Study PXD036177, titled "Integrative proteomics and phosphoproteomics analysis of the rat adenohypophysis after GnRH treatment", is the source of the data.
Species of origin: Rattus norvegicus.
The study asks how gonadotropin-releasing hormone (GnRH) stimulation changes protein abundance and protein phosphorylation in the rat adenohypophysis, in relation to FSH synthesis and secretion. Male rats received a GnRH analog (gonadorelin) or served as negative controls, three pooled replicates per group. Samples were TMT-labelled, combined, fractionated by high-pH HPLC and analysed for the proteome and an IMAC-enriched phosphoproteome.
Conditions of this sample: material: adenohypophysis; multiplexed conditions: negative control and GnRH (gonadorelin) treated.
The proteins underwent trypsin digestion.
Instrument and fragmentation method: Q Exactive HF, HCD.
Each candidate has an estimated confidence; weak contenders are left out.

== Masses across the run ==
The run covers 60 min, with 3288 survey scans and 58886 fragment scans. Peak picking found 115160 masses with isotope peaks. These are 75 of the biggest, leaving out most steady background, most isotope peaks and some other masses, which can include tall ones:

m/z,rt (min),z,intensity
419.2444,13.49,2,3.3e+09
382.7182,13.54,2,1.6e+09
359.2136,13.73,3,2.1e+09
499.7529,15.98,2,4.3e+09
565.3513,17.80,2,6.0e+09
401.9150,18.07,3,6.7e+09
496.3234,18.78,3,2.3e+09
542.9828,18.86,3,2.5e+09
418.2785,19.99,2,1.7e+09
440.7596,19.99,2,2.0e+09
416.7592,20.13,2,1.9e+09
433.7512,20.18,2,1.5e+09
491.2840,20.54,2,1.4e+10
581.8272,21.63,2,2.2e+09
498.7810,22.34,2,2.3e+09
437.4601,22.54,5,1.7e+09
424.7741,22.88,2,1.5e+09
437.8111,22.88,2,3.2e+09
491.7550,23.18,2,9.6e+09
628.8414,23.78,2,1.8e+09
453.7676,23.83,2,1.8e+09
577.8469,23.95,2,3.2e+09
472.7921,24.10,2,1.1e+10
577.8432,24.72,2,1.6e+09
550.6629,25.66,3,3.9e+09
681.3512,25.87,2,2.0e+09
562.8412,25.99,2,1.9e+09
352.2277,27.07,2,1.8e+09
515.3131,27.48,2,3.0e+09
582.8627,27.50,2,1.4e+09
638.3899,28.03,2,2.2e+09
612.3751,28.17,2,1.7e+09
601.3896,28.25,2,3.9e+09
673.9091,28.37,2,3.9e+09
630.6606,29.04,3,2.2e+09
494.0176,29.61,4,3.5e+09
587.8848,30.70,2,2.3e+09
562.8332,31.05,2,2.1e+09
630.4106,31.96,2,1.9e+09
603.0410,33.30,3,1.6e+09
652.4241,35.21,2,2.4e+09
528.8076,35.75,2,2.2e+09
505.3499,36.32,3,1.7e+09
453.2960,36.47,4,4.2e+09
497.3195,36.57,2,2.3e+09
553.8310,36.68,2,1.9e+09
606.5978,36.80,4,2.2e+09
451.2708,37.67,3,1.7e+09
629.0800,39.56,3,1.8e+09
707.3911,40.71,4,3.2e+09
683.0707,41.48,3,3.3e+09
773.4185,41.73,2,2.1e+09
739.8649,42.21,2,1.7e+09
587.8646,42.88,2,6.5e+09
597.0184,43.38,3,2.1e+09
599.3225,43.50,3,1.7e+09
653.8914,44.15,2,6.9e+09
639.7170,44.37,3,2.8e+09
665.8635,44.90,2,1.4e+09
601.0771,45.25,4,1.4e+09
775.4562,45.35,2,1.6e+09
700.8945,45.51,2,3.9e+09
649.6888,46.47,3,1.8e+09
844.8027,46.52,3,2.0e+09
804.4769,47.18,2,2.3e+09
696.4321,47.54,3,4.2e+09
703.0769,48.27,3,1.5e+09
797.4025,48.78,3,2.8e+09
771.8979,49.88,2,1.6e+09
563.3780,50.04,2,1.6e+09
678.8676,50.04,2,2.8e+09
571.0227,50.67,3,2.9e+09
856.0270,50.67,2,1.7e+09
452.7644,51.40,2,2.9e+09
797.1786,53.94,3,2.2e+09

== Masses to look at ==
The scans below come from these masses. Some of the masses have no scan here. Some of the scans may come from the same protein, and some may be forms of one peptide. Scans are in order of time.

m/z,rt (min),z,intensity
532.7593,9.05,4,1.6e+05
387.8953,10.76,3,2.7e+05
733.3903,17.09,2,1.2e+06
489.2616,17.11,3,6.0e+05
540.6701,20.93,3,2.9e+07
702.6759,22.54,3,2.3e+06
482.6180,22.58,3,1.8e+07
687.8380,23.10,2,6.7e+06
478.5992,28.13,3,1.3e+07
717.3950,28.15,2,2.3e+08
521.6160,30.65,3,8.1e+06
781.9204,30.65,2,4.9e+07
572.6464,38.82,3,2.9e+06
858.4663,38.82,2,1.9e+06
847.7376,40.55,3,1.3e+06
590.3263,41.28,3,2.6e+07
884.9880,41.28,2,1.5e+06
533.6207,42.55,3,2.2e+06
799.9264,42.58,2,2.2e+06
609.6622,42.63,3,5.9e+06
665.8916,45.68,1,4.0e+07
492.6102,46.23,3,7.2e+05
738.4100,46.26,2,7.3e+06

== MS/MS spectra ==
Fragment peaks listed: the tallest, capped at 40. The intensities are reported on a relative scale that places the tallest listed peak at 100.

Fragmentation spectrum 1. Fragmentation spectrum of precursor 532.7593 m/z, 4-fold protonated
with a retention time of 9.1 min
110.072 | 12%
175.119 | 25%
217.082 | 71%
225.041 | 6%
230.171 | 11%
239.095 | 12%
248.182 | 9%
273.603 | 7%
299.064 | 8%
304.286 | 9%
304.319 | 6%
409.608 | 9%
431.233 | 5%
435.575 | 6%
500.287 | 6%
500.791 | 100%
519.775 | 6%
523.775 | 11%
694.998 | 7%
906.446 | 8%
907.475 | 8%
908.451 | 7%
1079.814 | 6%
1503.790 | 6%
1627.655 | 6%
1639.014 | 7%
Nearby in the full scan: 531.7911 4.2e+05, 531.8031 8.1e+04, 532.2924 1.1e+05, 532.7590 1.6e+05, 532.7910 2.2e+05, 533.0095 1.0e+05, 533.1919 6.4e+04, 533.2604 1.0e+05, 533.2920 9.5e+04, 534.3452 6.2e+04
Labelled peaks: no ion series assigned
Proposed sequence: not identified

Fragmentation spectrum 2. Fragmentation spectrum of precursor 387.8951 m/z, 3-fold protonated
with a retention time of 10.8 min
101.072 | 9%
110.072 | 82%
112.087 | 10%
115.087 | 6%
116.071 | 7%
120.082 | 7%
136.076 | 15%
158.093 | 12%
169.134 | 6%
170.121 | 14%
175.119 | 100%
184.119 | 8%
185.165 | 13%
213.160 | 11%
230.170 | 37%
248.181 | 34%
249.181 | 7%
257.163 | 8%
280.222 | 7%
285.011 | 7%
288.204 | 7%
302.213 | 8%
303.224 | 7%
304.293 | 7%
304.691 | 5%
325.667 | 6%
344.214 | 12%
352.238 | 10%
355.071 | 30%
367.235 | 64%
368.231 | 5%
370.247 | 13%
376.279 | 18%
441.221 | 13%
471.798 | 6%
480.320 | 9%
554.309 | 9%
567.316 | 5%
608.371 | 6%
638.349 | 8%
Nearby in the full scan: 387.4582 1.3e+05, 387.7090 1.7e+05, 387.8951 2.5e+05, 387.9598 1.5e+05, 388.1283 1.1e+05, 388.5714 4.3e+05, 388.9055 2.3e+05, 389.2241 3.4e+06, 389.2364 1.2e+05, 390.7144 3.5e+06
Labelled peaks:
175.119 → y(1) +R
441.221 → y(3) +HE
554.309 → y(4) +I
367.235 → b(1) +(tmt)-H
184.119 → b(1)^2
480.320 → b(2) +L
608.371 → b(3) +Q
304.691 → b(3)^2
158.093 → y(1)-NH3
101.072 → immonium Q
110.072 → immonium H
112.087 → immonium R-NH3
230.170 → intact tag
Proposed sequence: (tmt)-HLQIHER, probability 90%
From: Zinc finger protein 347 (Zfp347, F1LNZ3)

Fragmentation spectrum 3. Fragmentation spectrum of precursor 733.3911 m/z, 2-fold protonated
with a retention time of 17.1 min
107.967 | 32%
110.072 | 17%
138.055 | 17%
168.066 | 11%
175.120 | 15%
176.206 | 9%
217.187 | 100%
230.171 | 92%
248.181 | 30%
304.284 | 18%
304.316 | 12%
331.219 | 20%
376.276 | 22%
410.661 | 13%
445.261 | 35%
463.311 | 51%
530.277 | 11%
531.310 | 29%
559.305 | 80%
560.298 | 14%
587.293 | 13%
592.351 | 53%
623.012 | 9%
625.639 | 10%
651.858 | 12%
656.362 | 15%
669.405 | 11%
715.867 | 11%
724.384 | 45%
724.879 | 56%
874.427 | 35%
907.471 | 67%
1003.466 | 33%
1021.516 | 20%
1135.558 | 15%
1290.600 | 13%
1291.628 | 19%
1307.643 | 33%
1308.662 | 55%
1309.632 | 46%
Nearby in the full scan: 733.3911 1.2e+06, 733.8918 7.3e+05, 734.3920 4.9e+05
Labelled peaks:
376.276 → y(1) +K(tmt)
463.311 → y(2) +S
592.351 → y(3) +E
907.471 → y(5) +PW(diox)
1021.516 → y(6) +N
1135.558 → y(7) +N
331.219 → b(1) +(tmt)-T
445.261 → b(2) +N
559.305 → b(3) +N
656.362 → b(4) +P
874.427 → b(5) +W(diox)
1003.466 → b(6) +E
531.310 → a(3)
724.384 → parent-H2O^2
724.879 → parent-NH3^2
230.171 → intact tag
Proposed sequence: (tmt)-TNNPW(diox)ESK(tmt), probability 90%
From: ATP synthase F(0) complex subunit 8 (Mt-atp8, P11608)

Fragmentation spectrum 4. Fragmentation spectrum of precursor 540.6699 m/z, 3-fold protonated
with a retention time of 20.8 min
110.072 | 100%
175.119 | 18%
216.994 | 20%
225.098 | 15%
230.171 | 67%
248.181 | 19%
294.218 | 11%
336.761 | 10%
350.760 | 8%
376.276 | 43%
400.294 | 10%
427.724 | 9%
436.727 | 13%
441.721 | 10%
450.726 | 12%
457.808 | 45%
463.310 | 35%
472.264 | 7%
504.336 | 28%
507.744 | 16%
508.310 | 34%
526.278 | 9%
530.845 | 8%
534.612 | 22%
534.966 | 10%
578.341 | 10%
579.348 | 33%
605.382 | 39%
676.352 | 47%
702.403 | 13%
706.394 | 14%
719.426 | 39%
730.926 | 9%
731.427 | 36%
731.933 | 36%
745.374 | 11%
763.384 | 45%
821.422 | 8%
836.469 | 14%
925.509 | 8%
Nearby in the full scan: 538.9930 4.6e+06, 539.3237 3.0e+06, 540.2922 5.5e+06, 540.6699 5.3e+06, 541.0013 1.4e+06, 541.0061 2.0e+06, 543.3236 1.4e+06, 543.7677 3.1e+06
Labelled peaks:
376.276 → y(1) +K(tmt)
463.310 → y(2) +S
578.341 → y(3) +N(deam)
706.394 → y(4) +Q
821.422 → y(5) +D
294.218 → b(1)^2 +(tmt)-K(tmt)
350.760 → b(2)^2 +I
400.294 → b(3)^2 +V
457.808 → b(4)^2 +D
579.348 → b(6)^2 +QN(deam)
230.171 → intact tag
Proposed sequence: (tmt)-K(tmt)IVDQN(deam)SK(tmt), probability 95%
From: Carboxypeptidase E (Cpe, P15087)

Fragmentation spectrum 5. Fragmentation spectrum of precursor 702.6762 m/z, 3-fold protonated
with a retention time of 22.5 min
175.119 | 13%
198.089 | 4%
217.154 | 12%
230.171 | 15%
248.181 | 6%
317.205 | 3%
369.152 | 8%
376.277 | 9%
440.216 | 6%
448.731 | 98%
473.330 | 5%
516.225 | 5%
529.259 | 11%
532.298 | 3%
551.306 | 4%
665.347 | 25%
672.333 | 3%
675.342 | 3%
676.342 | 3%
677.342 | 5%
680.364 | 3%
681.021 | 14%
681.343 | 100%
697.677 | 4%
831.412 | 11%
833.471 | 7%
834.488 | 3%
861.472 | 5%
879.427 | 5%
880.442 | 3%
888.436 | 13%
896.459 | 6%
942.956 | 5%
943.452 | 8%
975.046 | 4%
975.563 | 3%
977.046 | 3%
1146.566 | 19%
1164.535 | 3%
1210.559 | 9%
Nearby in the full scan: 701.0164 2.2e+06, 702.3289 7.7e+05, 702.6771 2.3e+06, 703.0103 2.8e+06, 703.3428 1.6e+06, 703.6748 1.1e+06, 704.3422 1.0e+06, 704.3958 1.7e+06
Labelled peaks:
175.119 → y(1) +R
529.259 → y(4) +PPC(cam)
896.459 → y(7) +PNR
448.731 → y(7)^2
317.205 → b(1) +(tmt)-S
551.306 → b(3) +SF
665.347 → b(4) +N
861.472 → b(6) +PV
1210.559 → b(9) +M(ox)SD
879.427 → y(7)-NH3
440.216 → y(7)-NH3^2
1146.566 → b(9)-CH4SO
681.343 → parent-CH4SO^3
230.171 → intact tag
Proposed sequence: (tmt)-SSFNPVM(ox)SDPNRPPC(cam)R, probability 90%
From: Carboxypeptidase E (Cpe, P15087)

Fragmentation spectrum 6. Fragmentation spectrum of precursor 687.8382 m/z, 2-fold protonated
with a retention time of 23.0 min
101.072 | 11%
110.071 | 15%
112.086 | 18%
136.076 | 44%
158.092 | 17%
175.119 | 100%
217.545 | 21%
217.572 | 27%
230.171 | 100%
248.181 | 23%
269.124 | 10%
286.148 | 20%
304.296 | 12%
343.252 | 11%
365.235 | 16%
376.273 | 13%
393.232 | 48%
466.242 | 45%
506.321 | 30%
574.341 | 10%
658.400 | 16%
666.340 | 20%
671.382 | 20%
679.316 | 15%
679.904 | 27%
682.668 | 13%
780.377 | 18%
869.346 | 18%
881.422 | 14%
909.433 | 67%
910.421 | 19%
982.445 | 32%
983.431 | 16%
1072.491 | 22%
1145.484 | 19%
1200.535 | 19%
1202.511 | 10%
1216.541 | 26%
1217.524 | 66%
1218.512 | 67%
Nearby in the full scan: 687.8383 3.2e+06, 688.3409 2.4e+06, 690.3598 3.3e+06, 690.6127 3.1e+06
Labelled peaks:
175.119 → y(1) +R
466.242 → y(3) +YQ
869.346 → y(6) +C(cam)NE
982.445 → y(7) +L
393.232 → b(1) +(tmt)-Y
506.321 → b(2) +L
666.340 → b(3) +C(cam)
780.377 → b(4) +N
909.433 → b(5) +E
1072.491 → b(6) +Y
1200.535 → b(7) +Q
158.092 → y(1)-NH3
286.148 → y(2)-NH3
365.235 → a(1)
679.316 → parent-NH3^2
101.072 → immonium Q
112.086 → immonium R-NH3
136.076 → immonium Y
230.171 → intact tag
Proposed sequence: (tmt)-YLC(cam)NEYQR, probability 99%
From: Carboxypeptidase E (Cpe, P15087)

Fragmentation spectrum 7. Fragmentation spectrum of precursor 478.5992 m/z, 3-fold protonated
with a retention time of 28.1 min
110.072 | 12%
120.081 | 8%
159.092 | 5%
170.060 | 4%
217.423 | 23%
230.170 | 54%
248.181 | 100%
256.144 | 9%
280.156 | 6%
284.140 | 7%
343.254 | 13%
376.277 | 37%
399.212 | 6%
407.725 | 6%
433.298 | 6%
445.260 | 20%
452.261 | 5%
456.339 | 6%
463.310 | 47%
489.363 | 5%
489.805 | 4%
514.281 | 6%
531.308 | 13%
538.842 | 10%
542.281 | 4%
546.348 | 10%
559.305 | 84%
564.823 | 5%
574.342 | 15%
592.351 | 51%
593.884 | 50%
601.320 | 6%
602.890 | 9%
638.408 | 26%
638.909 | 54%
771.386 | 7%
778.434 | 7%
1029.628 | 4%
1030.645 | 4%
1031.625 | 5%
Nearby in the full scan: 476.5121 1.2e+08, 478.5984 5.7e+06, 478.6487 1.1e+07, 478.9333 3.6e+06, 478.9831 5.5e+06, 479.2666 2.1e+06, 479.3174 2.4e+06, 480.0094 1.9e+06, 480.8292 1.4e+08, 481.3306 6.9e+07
Against scan 3, this peptide measures about 31.99 Da lighter. The peaks in common include scan 3's b(2), b(3), y(1), y(2) and y(3).
Labelled peaks:
376.277 → y(1) +K(tmt)
463.310 → y(2) +S
592.351 → y(3) +E
778.434 → y(4) +W
445.260 → b(2) +(tmt)-TN
559.305 → b(3) +N
574.342 → y(3)-H2O
542.281 → b(3)-NH3
531.308 → a(3)
159.092 → immonium W
230.170 → intact tag
Proposed sequence: (tmt)-TNNPWESK(tmt), probability 99%
From: ATP synthase F(0) complex subunit 8 (Mt-atp8, P11608)

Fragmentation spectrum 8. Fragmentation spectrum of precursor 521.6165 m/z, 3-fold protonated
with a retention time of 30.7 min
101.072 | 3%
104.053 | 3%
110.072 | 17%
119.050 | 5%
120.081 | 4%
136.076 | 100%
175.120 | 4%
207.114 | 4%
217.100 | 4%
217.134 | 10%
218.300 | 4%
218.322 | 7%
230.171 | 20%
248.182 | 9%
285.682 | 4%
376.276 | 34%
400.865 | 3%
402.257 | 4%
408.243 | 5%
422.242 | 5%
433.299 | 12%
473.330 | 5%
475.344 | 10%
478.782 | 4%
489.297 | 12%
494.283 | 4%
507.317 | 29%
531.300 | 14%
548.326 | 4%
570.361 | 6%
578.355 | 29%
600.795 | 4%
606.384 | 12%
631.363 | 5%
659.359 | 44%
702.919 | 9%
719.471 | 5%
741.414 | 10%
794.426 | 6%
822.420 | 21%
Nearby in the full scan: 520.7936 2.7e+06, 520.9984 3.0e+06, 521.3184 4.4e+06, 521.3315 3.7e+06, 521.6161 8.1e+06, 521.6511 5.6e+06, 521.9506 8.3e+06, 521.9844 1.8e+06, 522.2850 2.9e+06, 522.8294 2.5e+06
Labelled peaks:
376.276 → y(1) +K(tmt)
507.317 → y(2) +M
578.355 → y(3) +A
741.414 → y(4) +Y
402.257 → b(2) +(tmt)-AT
531.300 → b(3) +E
659.359 → b(4) +Q
822.420 → b(5) +Y
631.363 → a(4)
794.426 → a(5)
101.072 → immonium Q
104.053 → immonium M
136.076 → immonium Y
230.171 → intact tag
Proposed sequence: (tmt)-ATEQYYAMK(tmt), probability 99%
From: cAMP-dependent protein kinase catalytic subunit beta (Prkacb, P68182)

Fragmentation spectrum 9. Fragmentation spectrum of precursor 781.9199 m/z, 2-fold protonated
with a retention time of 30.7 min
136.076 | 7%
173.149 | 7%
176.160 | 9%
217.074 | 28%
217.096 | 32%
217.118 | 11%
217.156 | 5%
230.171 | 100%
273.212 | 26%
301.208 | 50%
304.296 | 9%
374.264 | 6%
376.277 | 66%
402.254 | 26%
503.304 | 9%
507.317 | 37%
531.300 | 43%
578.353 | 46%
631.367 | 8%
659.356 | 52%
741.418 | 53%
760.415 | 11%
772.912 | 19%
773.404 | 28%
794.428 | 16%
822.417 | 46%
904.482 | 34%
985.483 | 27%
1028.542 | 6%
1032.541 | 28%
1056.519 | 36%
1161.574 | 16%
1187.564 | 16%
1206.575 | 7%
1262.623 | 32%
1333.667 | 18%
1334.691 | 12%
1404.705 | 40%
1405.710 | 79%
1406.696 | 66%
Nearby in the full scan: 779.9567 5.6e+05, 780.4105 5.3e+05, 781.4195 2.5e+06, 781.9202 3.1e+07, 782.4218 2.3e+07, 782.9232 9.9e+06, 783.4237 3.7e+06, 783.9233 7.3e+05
Same neutral mass as scan 8, in a different charge state and at about the same time. Recurring here: scan 8's b(2), b(3), b(4), b(5), y(1), y(2), y(3) and y(4).
Labelled peaks:
376.277 → y(1) +K(tmt)
507.317 → y(2) +M
578.353 → y(3) +A
741.418 → y(4) +Y
904.482 → y(5) +Y
1032.541 → y(6) +Q
1161.574 → y(7) +E
1262.623 → y(8) +T
301.208 → b(1) +(tmt)-A
402.254 → b(2) +T
531.300 → b(3) +E
659.356 → b(4) +Q
822.417 → b(5) +Y
985.483 → b(6) +Y
1056.519 → b(7) +A
1187.564 → b(8) +M
273.212 → a(1)
374.264 → a(2)
503.304 → a(3)
794.428 → a(5)
772.912 → parent-H2O^2
773.404 → parent-NH3^2
136.076 → immonium Y
230.171 → intact tag
Proposed sequence: (tmt)-ATEQYYAMK(tmt), probability 99%
From: cAMP-dependent protein kinase catalytic subunit beta (Prkacb, P68182)

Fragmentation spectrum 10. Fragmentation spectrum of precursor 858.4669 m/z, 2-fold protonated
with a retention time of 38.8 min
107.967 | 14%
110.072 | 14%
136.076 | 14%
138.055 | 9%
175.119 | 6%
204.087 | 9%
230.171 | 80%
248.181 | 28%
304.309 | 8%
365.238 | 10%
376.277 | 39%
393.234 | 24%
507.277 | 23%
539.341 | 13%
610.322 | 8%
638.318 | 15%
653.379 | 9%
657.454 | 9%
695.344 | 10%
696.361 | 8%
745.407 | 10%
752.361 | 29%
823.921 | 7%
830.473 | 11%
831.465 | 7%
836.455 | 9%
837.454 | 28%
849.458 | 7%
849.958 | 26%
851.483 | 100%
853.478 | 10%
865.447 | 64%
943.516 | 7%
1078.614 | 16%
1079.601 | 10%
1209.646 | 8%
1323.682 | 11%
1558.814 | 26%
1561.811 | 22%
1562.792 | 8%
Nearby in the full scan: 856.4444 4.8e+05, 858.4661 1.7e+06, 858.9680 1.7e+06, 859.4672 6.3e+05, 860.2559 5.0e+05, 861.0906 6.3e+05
Labelled peaks:
376.277 → y(1) +K(tmt)
539.341 → y(2) +Y
653.379 → y(3) +N
851.483 → y(5) +PT
1078.614 → y(8) +GGI
1209.646 → y(9) +M
1323.682 → y(10) +N
393.234 → b(1) +(tmt)-Y
507.277 → b(2) +N
638.318 → b(3) +M
695.344 → b(4) +G
752.361 → b(5) +G
865.447 → b(6) +I
365.238 → a(1)
610.322 → a(3)
837.454 → a(6)
849.458 → parent-H2O^2
849.958 → parent-NH3^2
136.076 → immonium Y
230.171 → intact tag
Proposed sequence: (tmt)-YNMGGIPTNYK(tmt), probability 99%
From: Succinate dehydrogenase [ubiquinone] flavoprotein subunit, mitochondrial (Sdha, Q920L2)

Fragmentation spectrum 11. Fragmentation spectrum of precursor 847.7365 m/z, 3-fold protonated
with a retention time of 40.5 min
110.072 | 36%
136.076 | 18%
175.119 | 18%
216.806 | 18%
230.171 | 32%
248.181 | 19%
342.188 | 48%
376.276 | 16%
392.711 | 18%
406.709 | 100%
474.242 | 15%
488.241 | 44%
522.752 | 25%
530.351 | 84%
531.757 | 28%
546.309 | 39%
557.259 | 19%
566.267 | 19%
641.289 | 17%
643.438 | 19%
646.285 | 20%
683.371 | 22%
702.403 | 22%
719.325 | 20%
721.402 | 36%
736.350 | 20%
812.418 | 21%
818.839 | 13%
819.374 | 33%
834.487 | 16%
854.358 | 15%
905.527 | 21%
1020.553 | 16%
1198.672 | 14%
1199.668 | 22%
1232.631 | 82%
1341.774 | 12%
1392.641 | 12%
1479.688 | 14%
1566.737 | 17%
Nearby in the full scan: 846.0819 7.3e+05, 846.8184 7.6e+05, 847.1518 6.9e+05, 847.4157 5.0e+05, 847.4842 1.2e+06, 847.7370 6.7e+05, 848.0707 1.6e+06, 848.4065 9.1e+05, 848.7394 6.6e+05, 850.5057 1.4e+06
Labelled peaks:
175.119 → y(1) +R
721.402 → y(6)
834.487 → y(7) +I
905.527 → y(8) +A
1020.553 → y(9) +D
1232.631 → y(11) +PD
1392.641 → y(12) +C(cam)
1479.688 → y(13) +S
1566.737 → y(14) +S
546.309 → b(4)
683.371 → b(5) +H
342.188 → b(5)^2
812.418 → b(6) +E
406.709 → b(6)^2
488.241 → b(7)^2 +Y
531.757 → b(8)^2 +S
818.839 → b(13)^2
854.358 → b(14)^2 +A
522.752 → b(8)-H2O^2
566.267 → b(9)-H2O^2
646.285 → b(10)-H2O^2
110.072 → immonium H
136.076 → immonium Y
230.171 → intact tag
Proposed sequence: (tmt)-SGTAHEYSSC(cam)PDDAIFQSLAR, probability 99%
From: Carboxypeptidase E (Cpe, P15087)

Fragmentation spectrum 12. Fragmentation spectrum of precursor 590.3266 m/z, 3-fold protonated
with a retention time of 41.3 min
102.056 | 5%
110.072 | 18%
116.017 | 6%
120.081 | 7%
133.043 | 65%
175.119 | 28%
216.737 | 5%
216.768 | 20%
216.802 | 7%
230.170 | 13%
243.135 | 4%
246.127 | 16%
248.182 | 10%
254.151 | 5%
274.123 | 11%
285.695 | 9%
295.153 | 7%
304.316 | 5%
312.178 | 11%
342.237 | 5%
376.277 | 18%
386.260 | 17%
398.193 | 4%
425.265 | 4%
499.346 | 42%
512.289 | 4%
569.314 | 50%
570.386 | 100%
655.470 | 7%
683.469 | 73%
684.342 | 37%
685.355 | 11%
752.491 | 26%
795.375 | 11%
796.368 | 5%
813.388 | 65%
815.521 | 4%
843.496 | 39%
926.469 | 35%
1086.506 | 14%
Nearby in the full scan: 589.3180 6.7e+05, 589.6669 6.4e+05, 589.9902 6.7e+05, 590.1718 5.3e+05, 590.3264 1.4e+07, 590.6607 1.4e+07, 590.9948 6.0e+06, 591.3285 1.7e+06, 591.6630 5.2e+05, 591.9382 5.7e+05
Labelled peaks:
175.119 → y(1) +R
312.178 → y(2) +H
425.265 → y(3) +I
512.289 → y(4) +S
569.314 → y(5) +G
684.342 → y(6) +D
813.388 → y(7) +E
926.469 → y(8) +I
1086.506 → y(9) +C(cam)
386.260 → b(2) +(tmt)-GV
499.346 → b(3) +I
570.386 → b(4) +A
683.469 → b(5) +L
843.496 → b(6) +C(cam)
295.153 → y(2)-NH3
795.375 → y(7)-H2O
796.368 → y(7)-NH3
398.193 → y(7)-H2O^2
655.470 → a(5)
243.135 → IE internal
246.127 → LC(cam)-CO internal
274.123 → LC(cam) internal
102.056 → immonium E
110.072 → immonium H
133.043 → immonium C(cam)
230.170 → intact tag
Proposed sequence: (tmt)-GVIALC(cam)IEDGSIHR, probability 99%
From: Succinate dehydrogenase [ubiquinone] flavoprotein subunit, mitochondrial (Sdha, Q920L2)

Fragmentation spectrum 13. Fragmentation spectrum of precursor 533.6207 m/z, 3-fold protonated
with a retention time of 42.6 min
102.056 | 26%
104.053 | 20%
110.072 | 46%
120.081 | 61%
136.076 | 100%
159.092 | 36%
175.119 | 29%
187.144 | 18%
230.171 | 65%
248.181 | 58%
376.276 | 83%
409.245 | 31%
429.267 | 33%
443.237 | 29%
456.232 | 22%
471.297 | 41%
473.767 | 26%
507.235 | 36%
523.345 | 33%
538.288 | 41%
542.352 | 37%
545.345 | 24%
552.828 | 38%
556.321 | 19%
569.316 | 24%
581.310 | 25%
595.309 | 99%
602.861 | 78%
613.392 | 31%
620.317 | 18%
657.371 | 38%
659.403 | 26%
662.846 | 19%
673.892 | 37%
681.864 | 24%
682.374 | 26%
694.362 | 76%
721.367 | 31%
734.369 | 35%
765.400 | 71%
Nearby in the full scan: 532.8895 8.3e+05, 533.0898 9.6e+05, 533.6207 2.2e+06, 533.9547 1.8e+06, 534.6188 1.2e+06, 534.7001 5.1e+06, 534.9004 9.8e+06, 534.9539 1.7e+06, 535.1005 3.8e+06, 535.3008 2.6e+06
Labelled peaks:
175.119 → y(1) +R
507.235 → y(4) +AM(ox)N
620.317 → y(5) +L
721.367 → y(6) +T
694.362 → b(4)
765.400 → b(5) +A
443.237 → y(4)-CH4SO
556.321 → y(5)-CH4SO
657.371 → y(6)-CH4SO
104.053 → immonium M
120.081 → immonium F
230.171 → intact tag
Proposed sequence: (tmt)-FTTDAITLAM(ox)NR, probability 99%
From: Proteasome subunit beta type-9 (Psmb9, P28077)

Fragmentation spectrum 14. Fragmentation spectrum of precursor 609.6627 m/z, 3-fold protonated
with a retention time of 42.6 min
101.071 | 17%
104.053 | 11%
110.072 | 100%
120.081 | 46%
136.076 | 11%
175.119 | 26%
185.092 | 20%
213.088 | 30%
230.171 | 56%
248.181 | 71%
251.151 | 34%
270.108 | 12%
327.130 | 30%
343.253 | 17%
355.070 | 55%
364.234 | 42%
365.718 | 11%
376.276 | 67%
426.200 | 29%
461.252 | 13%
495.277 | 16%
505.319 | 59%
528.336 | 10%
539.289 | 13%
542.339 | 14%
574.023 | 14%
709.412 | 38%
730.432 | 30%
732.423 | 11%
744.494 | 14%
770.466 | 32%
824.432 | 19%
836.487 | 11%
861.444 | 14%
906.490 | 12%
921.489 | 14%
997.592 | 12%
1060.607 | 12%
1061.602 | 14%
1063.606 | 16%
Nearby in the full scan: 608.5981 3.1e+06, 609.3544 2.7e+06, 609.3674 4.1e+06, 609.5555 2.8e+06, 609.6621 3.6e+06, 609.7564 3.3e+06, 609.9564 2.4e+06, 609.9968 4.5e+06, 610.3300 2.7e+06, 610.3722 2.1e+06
Labelled peaks:
376.276 → y(1) +K(tmt)
505.319 → y(2) +E
709.412 → y(4) +GF
824.432 → y(5) +D
921.489 → y(6) +P
461.252 → y(6)^2
251.151 → b(2) +IH
364.234 → b(3) +I
495.277 → b(4) +M
906.490 → b(8)
185.092 → PS internal
213.088 → PD internal
270.108 → PDG internal
327.130 → NPD internal
104.053 → immonium M
110.072 → immonium H
120.081 → immonium F
230.171 → intact tag
Proposed sequence: IHIMPSLNPDGFEK(tmt), probability 99%
From: Carboxypeptidase E (Cpe, P15087)

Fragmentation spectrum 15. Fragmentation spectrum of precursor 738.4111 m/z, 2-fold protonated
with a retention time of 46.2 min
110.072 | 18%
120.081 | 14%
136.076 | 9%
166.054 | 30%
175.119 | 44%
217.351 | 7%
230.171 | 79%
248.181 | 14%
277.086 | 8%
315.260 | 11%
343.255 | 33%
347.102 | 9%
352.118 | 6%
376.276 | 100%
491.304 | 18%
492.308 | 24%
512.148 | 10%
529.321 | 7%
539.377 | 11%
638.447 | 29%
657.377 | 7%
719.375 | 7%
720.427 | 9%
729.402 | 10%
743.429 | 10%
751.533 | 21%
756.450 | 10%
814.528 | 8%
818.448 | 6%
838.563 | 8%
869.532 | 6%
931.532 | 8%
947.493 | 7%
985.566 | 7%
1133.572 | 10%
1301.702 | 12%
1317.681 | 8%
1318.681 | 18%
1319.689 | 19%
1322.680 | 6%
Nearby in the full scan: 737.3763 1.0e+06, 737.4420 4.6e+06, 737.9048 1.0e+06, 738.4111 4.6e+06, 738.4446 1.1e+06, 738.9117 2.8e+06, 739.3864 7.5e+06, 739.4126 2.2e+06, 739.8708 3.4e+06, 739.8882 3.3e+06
Labelled peaks:
175.119 → y(1) +R
947.493 → y(9)
1133.572 → y(11) +GE
343.255 → b(1) +(tmt)-L
529.321 → b(3) +GE
657.377 → b(5) +GA
756.450 → b(6) +V
869.532 → b(7) +L
1301.702 → b(11)
315.260 → a(1)
729.402 → parent-H2O^2
230.171 → intact tag
Proposed sequence: (tmt)-LGEGAVLSMVDR, probability 99%
From: Acid sphingomyelinase-like phosphodiesterase (Smpdl3b, Q4V7D9)
Likely co-fragmented peptide: (tmt)-LPVVISQC(cam)GEM(ox) [z=2] - y(1) 166.054, y(3) 352.118, y(4) 512.148, b(3) 539.377, b(4) 638.447, b(5) 751.533, b(6) 838.563

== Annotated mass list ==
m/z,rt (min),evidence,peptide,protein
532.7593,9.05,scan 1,unlabelled,-
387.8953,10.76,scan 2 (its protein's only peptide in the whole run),(tmt)-HLQIHER,Zfp347 (rests on one peptide)
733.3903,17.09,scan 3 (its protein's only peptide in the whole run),(tmt)-TNNPW(diox)ESK(tmt),Mt-atp8 (rests on one peptide)
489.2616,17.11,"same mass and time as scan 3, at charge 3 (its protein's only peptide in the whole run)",(tmt)-TNNPW(diox)ESK(tmt),Mt-atp8 (rests on one peptide)
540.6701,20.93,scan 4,(tmt)-K(tmt)IVDQN(deam)SK(tmt),Cpe
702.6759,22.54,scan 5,(tmt)-SSFNPVM(ox)SDPNRPPC(cam)R,Cpe
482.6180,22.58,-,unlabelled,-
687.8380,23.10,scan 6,(tmt)-YLC(cam)NEYQR,Cpe
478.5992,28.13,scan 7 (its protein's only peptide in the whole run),(tmt)-TNNPWESK(tmt),Mt-atp8 (rests on one peptide)
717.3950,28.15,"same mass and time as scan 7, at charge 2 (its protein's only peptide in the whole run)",(tmt)-TNNPWESK(tmt),Mt-atp8 (rests on one peptide)
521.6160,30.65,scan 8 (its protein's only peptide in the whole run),(tmt)-ATEQYYAMK(tmt),Prkacb (rests on one peptide)
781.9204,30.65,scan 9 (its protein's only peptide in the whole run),(tmt)-ATEQYYAMK(tmt),Prkacb (rests on one peptide)
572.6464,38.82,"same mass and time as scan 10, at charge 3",(tmt)-YNMGGIPTNYK(tmt),Sdha
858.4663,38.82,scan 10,(tmt)-YNMGGIPTNYK(tmt),Sdha
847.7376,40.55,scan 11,(tmt)-SGTAHEYSSC(cam)PDDAIFQSLAR,Cpe
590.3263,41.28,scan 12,(tmt)-GVIALC(cam)IEDGSIHR,Sdha
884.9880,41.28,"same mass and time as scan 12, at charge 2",(tmt)-GVIALC(cam)IEDGSIHR,Sdha
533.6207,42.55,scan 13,(tmt)-FTTDAITLAM(ox)NR,Psmb9
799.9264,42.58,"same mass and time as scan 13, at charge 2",(tmt)-FTTDAITLAM(ox)NR,Psmb9
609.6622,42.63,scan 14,IHIMPSLNPDGFEK(tmt),Cpe
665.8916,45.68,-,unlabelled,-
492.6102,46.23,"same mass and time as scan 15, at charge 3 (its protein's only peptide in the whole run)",(tmt)-LGEGAVLSMVDR,Smpdl3b (rests on one peptide)
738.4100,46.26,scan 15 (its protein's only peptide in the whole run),(tmt)-LGEGAVLSMVDR,Smpdl3b (rests on one peptide)

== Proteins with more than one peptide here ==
- Scans 4, 5, 6, 11 and 14: 5 peptides of Carboxypeptidase E (Cpe, P15087). These scans cover residues 130-137, 151-164, 217-224, 263-283 and 286-301 of its 476 residues.
- Scans 10 and 12: 2 peptides of Succinate dehydrogenase [ubiquinone] flavoprotein subunit, mitochondrial (Sdha, Q920L2). These scans cover residues 225-238 and 400-410 of its 656 residues.